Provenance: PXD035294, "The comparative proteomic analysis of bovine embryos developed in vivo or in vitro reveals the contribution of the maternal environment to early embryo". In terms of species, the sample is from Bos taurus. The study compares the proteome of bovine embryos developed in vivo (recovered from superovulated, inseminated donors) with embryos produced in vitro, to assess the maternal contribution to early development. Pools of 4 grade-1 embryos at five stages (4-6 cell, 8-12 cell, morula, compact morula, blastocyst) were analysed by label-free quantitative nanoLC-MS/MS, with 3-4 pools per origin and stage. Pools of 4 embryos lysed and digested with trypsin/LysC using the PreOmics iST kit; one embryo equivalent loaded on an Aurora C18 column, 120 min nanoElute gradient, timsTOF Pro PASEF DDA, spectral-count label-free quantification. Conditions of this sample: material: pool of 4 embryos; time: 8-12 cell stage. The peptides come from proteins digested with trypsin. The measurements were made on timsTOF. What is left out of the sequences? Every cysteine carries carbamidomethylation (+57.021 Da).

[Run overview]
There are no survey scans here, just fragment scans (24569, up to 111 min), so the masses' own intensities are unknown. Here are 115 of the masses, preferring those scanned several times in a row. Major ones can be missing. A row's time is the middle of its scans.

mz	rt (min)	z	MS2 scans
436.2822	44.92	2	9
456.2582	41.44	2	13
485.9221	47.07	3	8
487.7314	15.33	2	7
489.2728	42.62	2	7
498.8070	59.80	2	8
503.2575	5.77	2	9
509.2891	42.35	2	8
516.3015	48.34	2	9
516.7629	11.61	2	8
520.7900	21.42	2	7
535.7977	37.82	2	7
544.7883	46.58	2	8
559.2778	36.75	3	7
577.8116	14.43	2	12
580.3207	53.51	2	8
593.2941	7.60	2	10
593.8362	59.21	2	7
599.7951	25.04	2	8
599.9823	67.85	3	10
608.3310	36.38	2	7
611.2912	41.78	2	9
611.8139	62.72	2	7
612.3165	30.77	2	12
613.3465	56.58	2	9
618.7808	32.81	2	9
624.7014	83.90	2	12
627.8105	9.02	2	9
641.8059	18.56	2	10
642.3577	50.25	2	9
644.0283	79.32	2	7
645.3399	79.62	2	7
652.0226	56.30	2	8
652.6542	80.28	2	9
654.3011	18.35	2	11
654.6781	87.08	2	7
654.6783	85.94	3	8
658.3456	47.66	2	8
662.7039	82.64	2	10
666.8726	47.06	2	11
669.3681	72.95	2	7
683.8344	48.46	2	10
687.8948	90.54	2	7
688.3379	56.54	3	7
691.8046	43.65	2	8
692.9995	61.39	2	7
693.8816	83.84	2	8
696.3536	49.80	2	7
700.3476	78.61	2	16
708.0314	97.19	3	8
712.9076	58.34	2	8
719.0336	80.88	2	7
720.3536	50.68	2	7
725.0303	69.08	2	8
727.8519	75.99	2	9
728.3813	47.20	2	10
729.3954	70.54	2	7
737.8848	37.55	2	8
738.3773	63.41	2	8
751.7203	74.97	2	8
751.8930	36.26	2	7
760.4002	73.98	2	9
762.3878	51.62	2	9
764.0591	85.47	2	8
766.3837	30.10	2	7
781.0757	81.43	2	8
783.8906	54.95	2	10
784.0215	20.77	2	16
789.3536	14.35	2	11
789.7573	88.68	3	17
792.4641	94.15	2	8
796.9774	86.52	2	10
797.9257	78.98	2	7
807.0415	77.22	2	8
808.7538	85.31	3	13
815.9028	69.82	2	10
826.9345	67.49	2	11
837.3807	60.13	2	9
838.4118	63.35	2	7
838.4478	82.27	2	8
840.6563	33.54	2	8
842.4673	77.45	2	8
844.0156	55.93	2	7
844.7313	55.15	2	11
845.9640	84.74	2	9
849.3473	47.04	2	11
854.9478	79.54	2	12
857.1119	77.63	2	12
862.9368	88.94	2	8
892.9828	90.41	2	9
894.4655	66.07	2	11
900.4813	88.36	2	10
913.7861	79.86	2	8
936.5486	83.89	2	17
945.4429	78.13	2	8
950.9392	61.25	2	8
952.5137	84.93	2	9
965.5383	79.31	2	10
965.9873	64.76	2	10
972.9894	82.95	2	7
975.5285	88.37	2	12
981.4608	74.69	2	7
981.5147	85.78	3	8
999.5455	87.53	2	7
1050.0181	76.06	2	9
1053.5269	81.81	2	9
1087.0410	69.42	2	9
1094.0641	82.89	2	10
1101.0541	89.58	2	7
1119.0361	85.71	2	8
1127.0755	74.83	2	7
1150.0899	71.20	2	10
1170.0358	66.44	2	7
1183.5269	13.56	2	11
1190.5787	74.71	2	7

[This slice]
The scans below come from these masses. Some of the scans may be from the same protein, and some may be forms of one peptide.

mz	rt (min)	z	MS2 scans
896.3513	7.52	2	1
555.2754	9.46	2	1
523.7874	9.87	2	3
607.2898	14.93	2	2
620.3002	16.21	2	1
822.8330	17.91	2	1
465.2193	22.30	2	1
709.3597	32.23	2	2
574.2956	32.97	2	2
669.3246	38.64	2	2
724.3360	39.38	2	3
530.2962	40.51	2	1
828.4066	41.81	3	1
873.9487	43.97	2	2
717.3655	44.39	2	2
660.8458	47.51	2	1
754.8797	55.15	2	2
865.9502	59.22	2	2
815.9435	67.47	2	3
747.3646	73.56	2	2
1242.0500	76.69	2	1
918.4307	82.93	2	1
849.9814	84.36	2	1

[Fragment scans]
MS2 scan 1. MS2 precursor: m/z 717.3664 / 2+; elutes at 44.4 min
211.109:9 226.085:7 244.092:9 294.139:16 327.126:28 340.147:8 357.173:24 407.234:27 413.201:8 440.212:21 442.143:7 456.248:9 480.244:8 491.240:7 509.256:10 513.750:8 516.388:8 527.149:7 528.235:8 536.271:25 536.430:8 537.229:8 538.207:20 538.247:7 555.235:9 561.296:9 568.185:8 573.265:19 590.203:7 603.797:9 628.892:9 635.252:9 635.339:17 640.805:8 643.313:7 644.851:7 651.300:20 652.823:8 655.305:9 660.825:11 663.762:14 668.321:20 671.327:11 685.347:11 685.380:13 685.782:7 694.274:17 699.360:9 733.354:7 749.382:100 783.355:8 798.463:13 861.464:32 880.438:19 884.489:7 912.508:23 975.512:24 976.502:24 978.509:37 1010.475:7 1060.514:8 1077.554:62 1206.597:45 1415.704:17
Likeliest peptide: LNETNLNVELM(ox)K (almost certain)
Protein: N-terminal kinase-like protein (SCYL1, A6QLH6)
Ion assignments: 211.11 (b2-NH3), 244.09 (int. NE), 340.15 (b3-NH3), 357.17 (b3), 407.23 (y3), 440.21 (b4-H2O), 480.24 (y8-NH3(2+)), 536.27 (y4), 555.24 (b5-NH3), 603.80 (y10(2+)), 635.34 (y5), 660.83 (y11(2+)), 668.32 (b6-NH3), 685.35 (b6), 685.38 (y6-CH4SO), 749.38 (y6), 798.46 (y7-CH4SO), 880.44 (b8-H2O), 912.51 (y8-CH4SO), 976.50 (y8), 1010.48 (b9-NH3), 1077.55 (y9), 1206.60 (y10)

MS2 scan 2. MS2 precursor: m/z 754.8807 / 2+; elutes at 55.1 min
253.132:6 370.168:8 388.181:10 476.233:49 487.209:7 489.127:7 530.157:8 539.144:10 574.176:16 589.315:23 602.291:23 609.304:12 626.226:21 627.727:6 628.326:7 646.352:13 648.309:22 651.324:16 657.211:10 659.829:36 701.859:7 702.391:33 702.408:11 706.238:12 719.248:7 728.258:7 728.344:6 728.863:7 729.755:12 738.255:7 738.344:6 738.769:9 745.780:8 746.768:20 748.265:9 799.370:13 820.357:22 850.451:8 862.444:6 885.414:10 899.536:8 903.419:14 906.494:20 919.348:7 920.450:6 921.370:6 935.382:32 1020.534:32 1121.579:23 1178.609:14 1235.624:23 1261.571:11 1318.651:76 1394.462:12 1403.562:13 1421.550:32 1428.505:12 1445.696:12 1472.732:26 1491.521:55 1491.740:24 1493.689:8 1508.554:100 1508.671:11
Likeliest peptide: ATTNTNGFLIDVDK (almost certain)
Protein: Tissue factor (F3, P30931)
Ion assignments: 370.17 (b4-H2O), 388.18 (b4), 476.23 (y4), 589.32 (y5), 609.30 (y11-H2O(2+)), 659.83 (y12-H2O(2+)), 702.41 (y6), 903.42 (b9-NH3), 906.49 (y8), 920.45 (b9), 1020.53 (y9), 1121.58 (y10), 1235.62 (y11), 1318.65 (y12-H2O)

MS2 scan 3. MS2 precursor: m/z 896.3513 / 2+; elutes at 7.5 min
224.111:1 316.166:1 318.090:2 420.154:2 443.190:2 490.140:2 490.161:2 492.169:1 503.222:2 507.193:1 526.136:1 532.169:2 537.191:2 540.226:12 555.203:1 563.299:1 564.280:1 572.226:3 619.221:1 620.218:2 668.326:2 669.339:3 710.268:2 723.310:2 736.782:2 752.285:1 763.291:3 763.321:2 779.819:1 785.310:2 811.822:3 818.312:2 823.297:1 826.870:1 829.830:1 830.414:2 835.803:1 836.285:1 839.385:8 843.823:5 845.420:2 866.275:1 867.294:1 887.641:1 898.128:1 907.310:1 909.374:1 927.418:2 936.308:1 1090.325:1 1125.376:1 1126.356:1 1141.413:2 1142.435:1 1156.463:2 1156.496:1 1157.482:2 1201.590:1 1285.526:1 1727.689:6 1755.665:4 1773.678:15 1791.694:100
Likeliest peptide: SM(ox)GSQEDDSGNKPSSYS (highly likely)
Protein: COP9 signalosome complex subunit 3 (COPS3, A6H7B5)
Ion assignments: 490.16 (b5-NH3), 507.19 (b5), 540.23 (y5), 572.23 (b6-CH4SO), 668.33 (y6), 710.27 (b14-NH3(2+)), 839.39 (y8), 843.82 (b16(2+)), 866.28 (b8), 909.37 (y9-NH3), 1156.46 (y11), 1285.53 (y12), 1791.69 (precursor)

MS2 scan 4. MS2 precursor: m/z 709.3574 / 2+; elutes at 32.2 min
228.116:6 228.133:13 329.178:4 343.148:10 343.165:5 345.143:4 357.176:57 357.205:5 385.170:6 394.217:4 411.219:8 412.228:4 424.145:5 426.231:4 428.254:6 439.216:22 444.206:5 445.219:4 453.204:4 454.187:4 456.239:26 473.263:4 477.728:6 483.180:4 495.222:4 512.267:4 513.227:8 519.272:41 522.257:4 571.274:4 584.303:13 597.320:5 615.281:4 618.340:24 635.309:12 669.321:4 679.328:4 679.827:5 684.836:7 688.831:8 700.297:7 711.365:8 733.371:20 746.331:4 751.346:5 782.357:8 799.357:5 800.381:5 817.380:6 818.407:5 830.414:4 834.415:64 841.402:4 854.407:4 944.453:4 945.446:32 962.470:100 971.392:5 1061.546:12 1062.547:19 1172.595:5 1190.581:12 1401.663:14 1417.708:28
Likeliest peptide: INEVQTDVSVDAK (almost certain)
Protein: Twinfilin-1 (TWF1, Q56JV6)
Ion assignments: 228.13 (b2), 329.18 (a3), 357.18 (b3), 439.22 (b4-NH3), 444.21 (int. VQTD), 456.24 (b4), 519.27 (y5), 584.30 (b5), 618.34 (y6), 733.37 (y7), 782.36 (b7-H2O), 800.38 (b7), 817.38 (y8-NH3), 834.42 (y8), 944.45 (y9-H2O), 945.45 (y9-NH3), 962.47 (y9), 1061.55 (y10), 1172.60 (y11-H2O), 1190.58 (y11), 1417.71 (precursor)

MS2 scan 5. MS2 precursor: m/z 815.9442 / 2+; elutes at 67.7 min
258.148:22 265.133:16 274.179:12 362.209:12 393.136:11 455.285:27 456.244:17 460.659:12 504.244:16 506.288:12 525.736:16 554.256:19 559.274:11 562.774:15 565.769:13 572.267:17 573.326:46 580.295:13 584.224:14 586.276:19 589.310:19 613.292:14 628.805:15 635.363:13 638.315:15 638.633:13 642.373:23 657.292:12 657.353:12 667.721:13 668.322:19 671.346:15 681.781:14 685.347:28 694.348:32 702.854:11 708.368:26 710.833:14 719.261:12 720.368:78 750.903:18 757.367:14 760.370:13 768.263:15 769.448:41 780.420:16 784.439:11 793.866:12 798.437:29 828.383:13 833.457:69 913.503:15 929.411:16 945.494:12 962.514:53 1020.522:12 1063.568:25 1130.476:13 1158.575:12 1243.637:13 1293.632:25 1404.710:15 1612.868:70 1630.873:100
Likeliest peptide: LLLDNTQIM(ox)NALQK (highly likely)
Protein: Origin recognition complex subunit 4 (ORC4, Q2YDI2)
Ion assignments: 258.15 (y2-NH3), 455.29 (b4), 456.24 (int. LLDN), 573.33 (y5), 580.30 (y10-NH3(2+)), 694.35 (y12-NH3(2+)), 702.85 (y12(2+)), 720.37 (y6), 750.90 (y13-NH3(2+)), 780.42 (b7-H2O), 798.44 (b7), 833.46 (y7), 1158.58 (y10-H2O), 1243.64 (b11), 1404.71 (y12), 1630.87 (precursor)

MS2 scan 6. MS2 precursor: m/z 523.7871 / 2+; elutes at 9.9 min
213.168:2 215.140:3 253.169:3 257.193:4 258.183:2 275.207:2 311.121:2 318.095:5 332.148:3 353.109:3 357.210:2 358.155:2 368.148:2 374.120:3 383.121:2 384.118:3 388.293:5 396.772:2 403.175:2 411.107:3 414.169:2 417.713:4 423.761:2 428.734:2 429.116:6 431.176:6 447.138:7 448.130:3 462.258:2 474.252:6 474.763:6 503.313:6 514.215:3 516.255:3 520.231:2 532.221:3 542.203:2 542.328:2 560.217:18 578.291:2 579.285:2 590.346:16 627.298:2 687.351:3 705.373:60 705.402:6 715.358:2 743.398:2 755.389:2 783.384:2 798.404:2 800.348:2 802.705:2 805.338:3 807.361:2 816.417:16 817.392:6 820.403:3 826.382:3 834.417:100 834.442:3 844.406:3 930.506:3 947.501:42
Likeliest peptide: VLEDSDLKK (almost certain)
Protein: Endoplasmic reticulum chaperone BiP (HSPA5, Q0VCX2)
Ion assignments: 258.18 (y2-NH3), 275.21 (y2), 357.21 (int. DLK), 388.29 (y3), 417.71 (y7(2+)), 431.18 (int. DSDL), 474.25 (y8(2+)), 503.31 (y4), 590.35 (y5), 705.37 (y6), 816.42 (y7-H2O), 817.39 (y7-NH3), 834.42 (y7), 947.50 (y8)

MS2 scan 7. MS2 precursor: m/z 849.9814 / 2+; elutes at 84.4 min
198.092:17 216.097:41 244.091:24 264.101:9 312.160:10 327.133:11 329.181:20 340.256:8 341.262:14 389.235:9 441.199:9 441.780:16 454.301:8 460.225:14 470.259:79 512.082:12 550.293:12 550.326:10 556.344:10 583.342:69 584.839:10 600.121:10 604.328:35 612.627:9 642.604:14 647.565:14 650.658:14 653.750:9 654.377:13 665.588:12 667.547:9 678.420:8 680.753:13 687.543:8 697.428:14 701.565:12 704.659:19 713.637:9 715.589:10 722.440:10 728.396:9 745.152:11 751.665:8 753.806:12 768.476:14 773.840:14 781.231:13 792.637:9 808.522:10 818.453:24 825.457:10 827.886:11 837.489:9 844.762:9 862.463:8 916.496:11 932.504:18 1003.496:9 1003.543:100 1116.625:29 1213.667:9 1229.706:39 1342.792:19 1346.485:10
Likeliest peptide: NEIIILANTINTELK (almost certain)
Protein: Twinfilin-1 (TWF1, Q56JV6)
Ion assignments: 216.10 (a2), 244.09 (b2), 329.18 (a3), 340.26 (int. III), 389.24 (y3), 470.26 (b4), 583.34 (b5), 604.33 (y5), 678.42 (b6-H2O), 818.45 (y7), 932.50 (y8), 1003.54 (y9), 1116.63 (y10), 1229.71 (y11), 1342.79 (y12)

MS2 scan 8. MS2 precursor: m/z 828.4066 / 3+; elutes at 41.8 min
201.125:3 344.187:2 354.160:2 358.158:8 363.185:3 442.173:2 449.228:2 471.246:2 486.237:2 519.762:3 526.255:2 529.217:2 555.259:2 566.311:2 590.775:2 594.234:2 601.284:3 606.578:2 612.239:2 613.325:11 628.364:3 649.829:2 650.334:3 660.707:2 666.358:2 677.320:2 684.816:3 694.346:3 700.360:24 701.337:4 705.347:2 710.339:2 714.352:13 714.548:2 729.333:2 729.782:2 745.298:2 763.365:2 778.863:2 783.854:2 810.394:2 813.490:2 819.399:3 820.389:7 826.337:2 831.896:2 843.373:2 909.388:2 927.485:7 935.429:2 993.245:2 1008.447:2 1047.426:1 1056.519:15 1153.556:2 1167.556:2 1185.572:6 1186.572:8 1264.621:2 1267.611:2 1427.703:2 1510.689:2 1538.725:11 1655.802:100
Likeliest peptide: AQVNTSVLNEELGQVEYVFTDK (about even)
Ion assignments: 363.19 (y3), 601.28 (b6), 649.83 (y11(2+)), 650.33 (y11(2+) isotope), 700.36 (b7), 705.35 (y12-H2O(2+)), 714.35 (y12(2+)), 778.86 (y13(2+)), 927.49 (b9), 1056.52 (b10), 1167.56 (b11-H2O), 1185.57 (b11), 1186.57 (b11 isotope), 1427.70 (y12), 1538.73 (y13-H2O)

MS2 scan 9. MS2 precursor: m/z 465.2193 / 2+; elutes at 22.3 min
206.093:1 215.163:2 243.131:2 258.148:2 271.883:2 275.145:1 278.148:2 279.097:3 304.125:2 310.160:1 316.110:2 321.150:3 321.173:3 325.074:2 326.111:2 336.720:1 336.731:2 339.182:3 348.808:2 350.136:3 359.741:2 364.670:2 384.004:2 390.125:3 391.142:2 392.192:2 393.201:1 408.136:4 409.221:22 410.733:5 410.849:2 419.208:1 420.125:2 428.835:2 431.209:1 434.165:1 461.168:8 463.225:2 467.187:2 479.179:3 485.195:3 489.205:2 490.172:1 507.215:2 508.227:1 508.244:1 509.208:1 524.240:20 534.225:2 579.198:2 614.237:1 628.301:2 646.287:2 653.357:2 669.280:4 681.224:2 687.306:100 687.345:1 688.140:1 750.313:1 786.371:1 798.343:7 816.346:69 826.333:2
Likeliest peptide: IEYDAYR (highly likely); alternatively LEYDAYR (less likely)
Leucine and isoleucine cannot be told apart here.
Protein: ADP ribosylation factor interacting protein 1 (ARFIP1, F1MAV2)
Ion assignments (top candidate): 243.13 (b2), 279.10 (int. YD), 321.15 (y2-NH3), 390.13 (int. EYD-H2O), 392.19 (y3-NH3), 408.14 (int. EYD), 409.22 (y3), 507.22 (y4-NH3), 524.24 (y4), 687.31 (y5), 798.34 (y6-H2O), 816.35 (y6)

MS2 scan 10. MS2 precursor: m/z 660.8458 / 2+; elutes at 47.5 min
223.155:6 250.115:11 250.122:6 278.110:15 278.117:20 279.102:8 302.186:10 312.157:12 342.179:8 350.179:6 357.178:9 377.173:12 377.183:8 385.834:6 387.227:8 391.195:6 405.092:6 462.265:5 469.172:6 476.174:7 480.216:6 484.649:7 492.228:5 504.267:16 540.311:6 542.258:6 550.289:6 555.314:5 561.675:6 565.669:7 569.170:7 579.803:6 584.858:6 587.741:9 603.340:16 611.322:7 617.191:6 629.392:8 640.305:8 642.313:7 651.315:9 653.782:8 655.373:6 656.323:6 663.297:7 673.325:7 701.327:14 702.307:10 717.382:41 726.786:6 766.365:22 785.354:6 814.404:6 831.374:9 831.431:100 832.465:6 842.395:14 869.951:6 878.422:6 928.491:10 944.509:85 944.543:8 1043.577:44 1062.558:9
Likeliest peptide: YNVLNNVETVR (almost certain)
Protein: Phospholipase A2 (PLA2G4F, F1MNU5)
Ion assignments: 250.12 (a2), 278.12 (b2), 377.18 (b3), 504.27 (y4), 603.34 (y5), 701.33 (b6-NH3), 717.38 (y6), 814.40 (y7-NH3), 831.43 (y7), 944.51 (y8), 1043.58 (y9)

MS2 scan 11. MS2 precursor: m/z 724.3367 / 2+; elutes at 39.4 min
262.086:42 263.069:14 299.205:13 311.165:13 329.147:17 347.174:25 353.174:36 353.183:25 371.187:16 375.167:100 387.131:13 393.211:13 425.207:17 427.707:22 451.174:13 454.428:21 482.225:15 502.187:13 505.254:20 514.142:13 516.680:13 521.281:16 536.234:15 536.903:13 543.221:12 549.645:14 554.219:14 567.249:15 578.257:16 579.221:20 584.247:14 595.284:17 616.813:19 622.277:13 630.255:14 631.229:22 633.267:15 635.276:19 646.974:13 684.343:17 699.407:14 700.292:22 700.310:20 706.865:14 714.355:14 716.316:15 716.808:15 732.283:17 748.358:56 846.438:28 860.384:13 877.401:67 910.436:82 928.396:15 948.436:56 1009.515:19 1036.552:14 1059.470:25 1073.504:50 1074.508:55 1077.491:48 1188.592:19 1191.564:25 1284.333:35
Likeliest peptide: EQLEAELCQAEK (highly likely)
Protein: Thyroid hormone receptor interactor 11 (TRIP11, A0A3Q1MQ84)
Ion assignments: 353.18 (b3-H2O), 371.19 (b3), 482.23 (b4-H2O), 635.28 (y5), 700.31 (b6), 748.36 (y6), 877.40 (y7), 948.44 (y8), 1059.47 (y9-H2O)
Probably co-isolated: M(ox)NIYGGFQQM(ox)VK (2+), giving 375.17 (b3), 393.21 (y3), 910.44 (y8), 1073.50 (y9)

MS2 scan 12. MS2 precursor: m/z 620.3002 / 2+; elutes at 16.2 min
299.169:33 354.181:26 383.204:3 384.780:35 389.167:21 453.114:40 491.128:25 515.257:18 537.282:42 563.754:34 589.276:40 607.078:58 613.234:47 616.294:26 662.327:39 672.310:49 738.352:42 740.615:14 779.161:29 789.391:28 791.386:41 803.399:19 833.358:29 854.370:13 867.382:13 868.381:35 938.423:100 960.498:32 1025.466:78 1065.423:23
Likeliest peptide: LTSAENSNFTR (almost certain)
Protein: Phospholipase A2 (PLA2G4F, F1MNU5)
Ion assignments: 389.17 (int. TSAE), 537.28 (y4), 563.75 (y10(2+)), 616.29 (b6), 738.35 (y6), 867.38 (y7), 938.42 (y8), 1025.47 (y9)

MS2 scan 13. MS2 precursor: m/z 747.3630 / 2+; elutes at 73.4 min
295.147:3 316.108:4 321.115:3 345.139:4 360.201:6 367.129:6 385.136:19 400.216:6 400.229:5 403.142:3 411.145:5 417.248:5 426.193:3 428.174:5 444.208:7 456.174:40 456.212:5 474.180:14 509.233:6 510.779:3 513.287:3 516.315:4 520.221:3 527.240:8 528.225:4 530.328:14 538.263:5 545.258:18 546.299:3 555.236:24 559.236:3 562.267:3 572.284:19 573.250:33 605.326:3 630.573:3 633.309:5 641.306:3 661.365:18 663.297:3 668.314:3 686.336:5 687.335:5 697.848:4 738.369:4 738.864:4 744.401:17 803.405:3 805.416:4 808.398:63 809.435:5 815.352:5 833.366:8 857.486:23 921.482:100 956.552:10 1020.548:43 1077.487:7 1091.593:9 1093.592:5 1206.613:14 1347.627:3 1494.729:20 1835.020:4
Likeliest peptide: EGTDAVIM(ox)MLQAAK (almost certain)
Protein: Isoleucine--tRNA ligase, mitochondrial (IARS2, G3MWG4)
Ion assignments: 345.14 (int. GTDA), 385.14 (b4-H2O), 400.22 (y4-NH3), 403.14 (b4), 417.25 (y4), 456.17 (b5-H2O), 474.18 (b5), 510.78 (y9(2+)), 520.22 (int. M(ox)MLQ), 530.33 (y5), 546.30 (y10(2+)), 555.24 (b6-H2O), 573.25 (b6), 661.37 (y6), 668.31 (b7-H2O), 686.34 (b7), 738.37 (precursor-H2O(2+)), 738.86 (precursor-NH3(2+)), 744.40 (y7-CH4SO), 808.40 (y7), 815.35 (b8-H2O), 833.37 (b8), 857.49 (y8-CH4SO), 921.48 (y8), 956.55 (y9-CH4SO), 1020.55 (y9), 1077.49 (b10), 1091.59 (y10), 1206.61 (y11), 1347.63 (b13)

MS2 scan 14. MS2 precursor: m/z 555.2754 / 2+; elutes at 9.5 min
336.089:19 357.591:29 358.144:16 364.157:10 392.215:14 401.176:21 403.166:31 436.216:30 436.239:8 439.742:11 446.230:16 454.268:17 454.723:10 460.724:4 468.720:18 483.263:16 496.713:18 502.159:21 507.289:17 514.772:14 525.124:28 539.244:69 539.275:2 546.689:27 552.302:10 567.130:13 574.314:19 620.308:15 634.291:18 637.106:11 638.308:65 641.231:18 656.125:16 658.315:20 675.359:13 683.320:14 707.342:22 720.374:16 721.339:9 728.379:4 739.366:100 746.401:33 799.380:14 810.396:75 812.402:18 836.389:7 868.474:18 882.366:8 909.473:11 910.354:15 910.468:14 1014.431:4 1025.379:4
Likeliest peptide: EAVATVM(ox)TGSK (almost certain)
Protein: Protein regulator of cytokinesis 1 (PRC1, A0AAA9TTC5)
Ion assignments: 392.22 (y4), 446.23 (y9-H2O(2+)), 539.24 (y5), 574.31 (y6-CH4SO), 620.31 (y6-H2O), 638.31 (y6), 675.36 (y7-CH4SO), 739.37 (y7), 746.40 (y8-CH4SO), 810.40 (y8), 909.47 (y9)

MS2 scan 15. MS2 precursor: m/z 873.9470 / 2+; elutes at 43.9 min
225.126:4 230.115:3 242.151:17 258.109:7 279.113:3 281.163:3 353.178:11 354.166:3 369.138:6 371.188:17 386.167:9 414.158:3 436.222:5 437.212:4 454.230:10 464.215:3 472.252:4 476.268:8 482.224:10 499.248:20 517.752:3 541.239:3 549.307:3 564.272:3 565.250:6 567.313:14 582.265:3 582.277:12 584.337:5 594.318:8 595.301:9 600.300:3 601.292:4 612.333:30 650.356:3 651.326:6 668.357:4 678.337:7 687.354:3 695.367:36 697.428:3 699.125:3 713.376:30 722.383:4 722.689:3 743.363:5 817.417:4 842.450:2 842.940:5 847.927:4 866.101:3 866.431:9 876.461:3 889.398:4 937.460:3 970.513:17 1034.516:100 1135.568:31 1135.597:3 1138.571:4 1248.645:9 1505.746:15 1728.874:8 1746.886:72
Likeliest peptide: IQEQLTPSQM(ox)VSLEK (almost certain)
Protein: Transcription factor A, mitochondrial (TFAM, Q0II87)
Ion assignments: 225.13 (b2-NH3), 230.12 (int. QE-CO), 242.15 (b2), 258.11 (int. QE), 353.18 (b3-H2O), 354.17 (b3-NH3), 371.19 (b3), 386.17 (int. QEQ), 476.27 (y4), 482.22 (b4-NH3), 499.25 (b4), 584.34 (a5), 594.32 (b5-H2O), 595.30 (b5-NH3), 612.33 (b5), 695.37 (b6-H2O), 713.38 (b6), 722.38 (y6), 817.42 (y14(2+)), 937.46 (y8), 970.51 (y9-CH4SO), 1034.52 (y9), 1135.57 (y10), 1248.65 (y11), 1505.75 (y13), 1746.89 (precursor)

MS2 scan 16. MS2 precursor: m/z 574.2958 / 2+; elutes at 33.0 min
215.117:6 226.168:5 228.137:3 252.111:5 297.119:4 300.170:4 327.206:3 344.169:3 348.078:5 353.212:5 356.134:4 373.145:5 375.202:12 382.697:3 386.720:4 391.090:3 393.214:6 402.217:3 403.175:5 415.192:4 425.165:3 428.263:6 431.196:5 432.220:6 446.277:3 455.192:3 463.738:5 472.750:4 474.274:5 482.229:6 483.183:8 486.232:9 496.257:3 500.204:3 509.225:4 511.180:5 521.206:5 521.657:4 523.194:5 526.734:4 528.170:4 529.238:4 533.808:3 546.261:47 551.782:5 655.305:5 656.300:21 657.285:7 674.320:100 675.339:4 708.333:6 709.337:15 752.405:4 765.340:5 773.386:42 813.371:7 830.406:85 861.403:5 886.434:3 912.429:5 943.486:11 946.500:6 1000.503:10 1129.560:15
Likeliest peptide: FGLGVQNEAGR (almost certain)
Protein: Bucentaur-2 (BCNT2, A0AAF7AHM4)
Ion assignments: 215.12 (y2-NH3), 300.17 (b3-H2O), 375.20 (b4), 415.19 (y4-NH3), 432.22 (y4), 446.28 (a5), 463.74 (y9-NH3(2+)), 474.27 (b5), 529.24 (y5-NH3), 546.26 (y5), 656.30 (y6-H2O), 657.29 (y6-NH3), 674.32 (y6), 773.39 (y7), 813.37 (y8-NH3), 830.41 (y8), 943.49 (y9), 1000.50 (y10)

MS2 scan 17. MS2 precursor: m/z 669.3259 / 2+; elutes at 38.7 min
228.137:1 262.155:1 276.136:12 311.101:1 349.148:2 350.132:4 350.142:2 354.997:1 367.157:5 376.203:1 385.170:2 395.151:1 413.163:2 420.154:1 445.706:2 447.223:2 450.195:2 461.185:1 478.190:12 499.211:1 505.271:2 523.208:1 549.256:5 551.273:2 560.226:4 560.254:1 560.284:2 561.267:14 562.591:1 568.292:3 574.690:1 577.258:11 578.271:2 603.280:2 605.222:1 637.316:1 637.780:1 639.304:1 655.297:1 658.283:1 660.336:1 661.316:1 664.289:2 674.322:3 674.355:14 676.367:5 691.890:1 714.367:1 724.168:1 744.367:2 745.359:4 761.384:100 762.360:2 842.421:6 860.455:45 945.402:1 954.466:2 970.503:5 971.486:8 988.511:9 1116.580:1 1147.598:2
Likeliest peptide: SDFQVSLNNASR (almost certain)
Protein: Catenin delta 1 (CTNND1, A0ABI0NUK1)
Ion assignments: 350.13 (b3), 447.22 (y4), 450.20 (a4), 478.19 (b4), 560.23 (b5-NH3), 561.27 (y5), 568.29 (y10(2+)), 577.26 (b5), 664.29 (b6), 674.36 (y6), 761.38 (y7), 860.46 (y8), 970.50 (y9-H2O), 971.49 (y9-NH3), 988.51 (y9)

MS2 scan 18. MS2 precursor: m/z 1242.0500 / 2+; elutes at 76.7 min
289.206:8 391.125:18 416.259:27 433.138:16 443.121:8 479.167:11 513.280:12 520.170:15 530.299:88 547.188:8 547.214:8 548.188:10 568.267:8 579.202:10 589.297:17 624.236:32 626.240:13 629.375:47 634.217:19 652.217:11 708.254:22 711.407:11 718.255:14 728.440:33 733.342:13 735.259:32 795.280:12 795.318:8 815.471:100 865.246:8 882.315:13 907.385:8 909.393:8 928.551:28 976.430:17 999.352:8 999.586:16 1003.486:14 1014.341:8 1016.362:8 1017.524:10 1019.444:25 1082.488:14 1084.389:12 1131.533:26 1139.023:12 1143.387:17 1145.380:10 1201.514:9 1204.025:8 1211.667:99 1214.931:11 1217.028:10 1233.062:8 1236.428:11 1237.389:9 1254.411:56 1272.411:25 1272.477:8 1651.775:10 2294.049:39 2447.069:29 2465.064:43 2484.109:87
Likeliest peptide: (ac)-M(ox)NSSSSTM(ox)NEEPDALSVVNQLR (almost certain)
Protein: Armadillo repeat-containing protein 1 (ARMC1, Q3ZBE1)
Ion assignments: 391.13 (b3), 416.26 (y3), 513.28 (y4-NH3), 520.17 (int. M(ox)NEE), 530.30 (y4), 547.19 (b5-H2O), 629.38 (y5), 634.22 (b6-H2O), 652.22 (b6), 711.41 (y6-NH3), 728.44 (y6), 735.26 (b7-H2O), 815.47 (y7), 928.55 (y8), 999.59 (y9), 1003.49 (y18(2+)), 1014.34 (b9), 1139.02 (y21-NH3(2+)), 1143.39 (b10), 1211.67 (y11), 1233.06 (precursor-H2O(2+)), 1254.41 (b11-H2O), 1272.41 (b11), 2294.05 (y21)

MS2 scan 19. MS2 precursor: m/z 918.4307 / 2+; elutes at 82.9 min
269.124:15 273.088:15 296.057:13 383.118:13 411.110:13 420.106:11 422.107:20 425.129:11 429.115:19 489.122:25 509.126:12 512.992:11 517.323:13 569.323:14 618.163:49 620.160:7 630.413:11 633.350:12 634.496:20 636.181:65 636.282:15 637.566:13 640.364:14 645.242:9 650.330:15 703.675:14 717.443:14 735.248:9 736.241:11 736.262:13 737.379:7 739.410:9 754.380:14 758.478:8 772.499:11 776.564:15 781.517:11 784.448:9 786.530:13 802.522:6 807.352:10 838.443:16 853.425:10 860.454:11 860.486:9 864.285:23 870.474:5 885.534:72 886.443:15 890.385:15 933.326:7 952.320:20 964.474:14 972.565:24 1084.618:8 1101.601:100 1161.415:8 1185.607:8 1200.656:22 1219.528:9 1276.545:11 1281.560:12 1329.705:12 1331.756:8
Likeliest peptide: (ac)-M(ox)DDSEVESPASILASVK (almost certain)
Protein: Catenin delta 1 (CTNND1, A0ABI0NUK1)
Ion assignments: 420.11 (b3), 489.12 (b4-H2O), 517.32 (y5), 618.16 (b5-H2O), 630.41 (y6), 636.18 (b5), 717.44 (y7), 735.25 (b6), 864.29 (b7), 885.53 (y9), 972.57 (y10), 1101.60 (y11), 1200.66 (y12), 1329.71 (y13)

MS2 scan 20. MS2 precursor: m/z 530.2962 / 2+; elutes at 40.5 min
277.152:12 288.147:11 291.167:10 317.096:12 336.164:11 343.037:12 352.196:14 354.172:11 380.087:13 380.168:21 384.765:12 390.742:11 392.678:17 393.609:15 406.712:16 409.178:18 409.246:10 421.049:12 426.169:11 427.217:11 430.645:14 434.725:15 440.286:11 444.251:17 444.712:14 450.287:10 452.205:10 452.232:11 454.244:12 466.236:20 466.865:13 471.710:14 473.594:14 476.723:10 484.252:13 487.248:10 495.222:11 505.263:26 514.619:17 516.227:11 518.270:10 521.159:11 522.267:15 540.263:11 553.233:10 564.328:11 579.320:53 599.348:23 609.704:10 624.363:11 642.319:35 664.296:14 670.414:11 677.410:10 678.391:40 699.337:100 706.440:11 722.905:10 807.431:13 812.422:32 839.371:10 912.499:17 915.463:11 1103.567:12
Likeliest peptide: unknown

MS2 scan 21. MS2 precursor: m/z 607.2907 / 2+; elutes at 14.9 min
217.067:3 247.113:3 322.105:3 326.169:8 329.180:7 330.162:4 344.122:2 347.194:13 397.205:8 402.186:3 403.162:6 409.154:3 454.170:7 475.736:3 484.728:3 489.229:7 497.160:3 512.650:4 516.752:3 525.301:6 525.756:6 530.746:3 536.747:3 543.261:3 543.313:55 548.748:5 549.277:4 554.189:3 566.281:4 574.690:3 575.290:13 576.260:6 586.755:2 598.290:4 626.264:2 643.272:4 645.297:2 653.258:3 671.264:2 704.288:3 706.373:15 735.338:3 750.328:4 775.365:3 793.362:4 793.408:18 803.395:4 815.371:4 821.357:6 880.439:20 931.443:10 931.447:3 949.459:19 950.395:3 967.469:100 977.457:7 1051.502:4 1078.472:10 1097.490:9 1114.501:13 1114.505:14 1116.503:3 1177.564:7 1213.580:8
Likeliest peptide: VM(ox)SSSYPVEAK (almost certain)
Protein: Nucleoporin NDC1 (NDC1, A0A3Q1M337)
Ion assignments: 247.11 (b2), 322.11 (int. M(ox)SS), 326.17 (int. PVE), 329.18 (y3-H2O), 330.16 (y3-NH3), 347.19 (y3), 397.21 (y7(2+)), 403.16 (b4-H2O), 489.23 (int. YPVE), 525.30 (y5-H2O), 543.31 (y5), 548.75 (y10-H2O(2+)), 575.29 (precursor-CH4SO(2+)), 598.29 (precursor-H2O(2+)), 643.27 (a6), 653.26 (b6-H2O), 671.26 (b6), 706.37 (y6), 793.41 (y7), 803.40 (b8-CH4SO), 880.44 (y8), 949.46 (y9-H2O), 967.47 (y9), 1097.49 (y10-NH3), 1114.51 (y10), 1213.58 (precursor)

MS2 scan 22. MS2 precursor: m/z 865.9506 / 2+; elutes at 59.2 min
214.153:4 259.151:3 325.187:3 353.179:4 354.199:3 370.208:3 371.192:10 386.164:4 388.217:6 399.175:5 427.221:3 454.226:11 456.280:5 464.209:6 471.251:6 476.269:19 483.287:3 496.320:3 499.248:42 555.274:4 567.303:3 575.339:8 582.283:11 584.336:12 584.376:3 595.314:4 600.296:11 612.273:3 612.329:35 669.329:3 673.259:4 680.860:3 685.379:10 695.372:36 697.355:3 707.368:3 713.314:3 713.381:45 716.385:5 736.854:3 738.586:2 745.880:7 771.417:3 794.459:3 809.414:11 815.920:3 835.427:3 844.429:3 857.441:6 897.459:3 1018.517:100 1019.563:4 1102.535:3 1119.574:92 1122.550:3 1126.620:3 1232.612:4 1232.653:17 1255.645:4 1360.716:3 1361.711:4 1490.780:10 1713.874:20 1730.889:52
Relative to scan 15, the neutral mass is about 15.99 Da lighter. The peaks in common include scan 15's b3, b4, b5, b6 and y4. Shifted by that mass, divided by the ion's charge: scan 15's y9 to 1018.52, y10 to 1119.57, y11 to 1232.65, y14(2+) to 809.41.
Likeliest peptide: IQEQLTPSQMVSLEK (almost certain)
Protein: Transcription factor A, mitochondrial (TFAM, Q0II87)
Ion assignments: 214.15 (a2), 353.18 (b3-H2O), 371.19 (b3), 386.16 (int. QEQ), 476.27 (y4), 499.25 (b4), 575.34 (y5), 584.34 (a5), 595.31 (b5-NH3), 612.33 (b5), 680.86 (y12(2+)), 695.37 (b6-H2O), 713.38 (b6), 736.85 (y13-NH3(2+)), 809.41 (y14(2+)), 857.44 (precursor-NH3(2+)), 897.46 (b8), 1018.52 (y9), 1102.54 (y10-NH3), 1119.57 (y10), 1232.65 (y11), 1255.65 (b11), 1360.72 (y12), 1361.71 (y12 isotope), 1730.89 (precursor)

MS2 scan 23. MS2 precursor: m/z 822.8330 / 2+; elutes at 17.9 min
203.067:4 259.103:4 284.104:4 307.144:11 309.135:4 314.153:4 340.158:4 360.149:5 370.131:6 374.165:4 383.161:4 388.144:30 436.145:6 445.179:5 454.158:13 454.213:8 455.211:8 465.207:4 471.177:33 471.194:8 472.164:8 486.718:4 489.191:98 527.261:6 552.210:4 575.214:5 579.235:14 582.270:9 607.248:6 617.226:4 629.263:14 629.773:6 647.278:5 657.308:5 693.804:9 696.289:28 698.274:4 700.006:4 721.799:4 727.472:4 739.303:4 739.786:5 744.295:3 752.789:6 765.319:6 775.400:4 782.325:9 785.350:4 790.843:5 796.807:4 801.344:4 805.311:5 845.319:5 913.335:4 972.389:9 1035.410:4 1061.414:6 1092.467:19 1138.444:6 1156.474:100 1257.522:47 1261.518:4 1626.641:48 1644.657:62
Likeliest peptide: DSGQTPSQM(ox)DQFCK (almost certain)
Protein: RAB32, member RAS oncogene family (RAB32, E1BA60)
Ion assignments: 203.07 (b2), 307.14 (y2), 360.15 (a4), 370.13 (b4-H2O), 374.17 (int. SGQT), 388.14 (b4), 454.21 (y3), 471.18 (b5-H2O), 472.16 (b5-NH3), 489.19 (b5), 575.21 (int. PSQM(ox)D), 582.27 (y4), 629.26 (y10(2+)), 721.80 (y12(2+)), 765.32 (y13(2+)), 801.34 (b8), 972.39 (y7), 1138.44 (y9-H2O), 1156.47 (y9), 1257.52 (y10), 1644.66 (precursor)

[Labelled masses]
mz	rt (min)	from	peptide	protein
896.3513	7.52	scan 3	SM(ox)GSQEDDSGNKPSSYS	COPS3
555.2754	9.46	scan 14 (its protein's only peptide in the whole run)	EAVATVM(ox)TGSK	PRC1 (rests on one peptide)
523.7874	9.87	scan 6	VLEDSDLKK	HSPA5
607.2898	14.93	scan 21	VM(ox)SSSYPVEAK	NDC1
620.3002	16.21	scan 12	LTSAENSNFTR	PLA2G4F
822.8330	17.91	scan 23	DSGQTPSQM(ox)DQFCK	RAB32
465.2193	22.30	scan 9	IEYDAYR	ARFIP1
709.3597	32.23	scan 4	INEVQTDVSVDAK	TWF1
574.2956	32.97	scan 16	FGLGVQNEAGR	BCNT2
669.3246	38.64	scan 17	SDFQVSLNNASR	CTNND1
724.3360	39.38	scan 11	EQLEAELCQAEK	TRIP11
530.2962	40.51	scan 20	unassigned	-
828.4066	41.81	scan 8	AQVNTSVLNEELGQVEYVFTDK (only a guess)	-
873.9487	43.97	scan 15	IQEQLTPSQM(ox)VSLEK	TFAM
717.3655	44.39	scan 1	LNETNLNVELM(ox)K	SCYL1
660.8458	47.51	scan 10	YNVLNNVETVR	PLA2G4F
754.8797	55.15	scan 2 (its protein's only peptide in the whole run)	ATTNTNGFLIDVDK	F3 (rests on one peptide)
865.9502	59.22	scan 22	IQEQLTPSQMVSLEK	TFAM
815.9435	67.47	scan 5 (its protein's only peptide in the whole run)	LLLDNTQIM(ox)NALQK	ORC4 (rests on one peptide)
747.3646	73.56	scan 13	EGTDAVIM(ox)MLQAAK	IARS2
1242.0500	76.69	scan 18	(ac)-M(ox)NSSSSTM(ox)NEEPDALSVVNQLR	ARMC1
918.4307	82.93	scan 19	(ac)-M(ox)DDSEVESPASILASVK	CTNND1
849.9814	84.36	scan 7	NEIIILANTINTELK	TWF1

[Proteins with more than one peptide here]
- Scans 4 and 7: 2 peptides of Twinfilin-1 (TWF1, Q56JV6). These scans cover residues 159-171 and 209-223 of its 350 residues.
- Scans 10 and 12: 2 peptides of Phospholipase A2 (PLA2G4F, F1MNU5). These scans cover residues 626-636 and 817-827 of its 845 residues.
- Scans 17 and 19: 2 peptides of Catenin delta 1 (CTNND1, A0ABI0NUK1). These scans cover residues 1-17 and 841-852 of its 983 residues.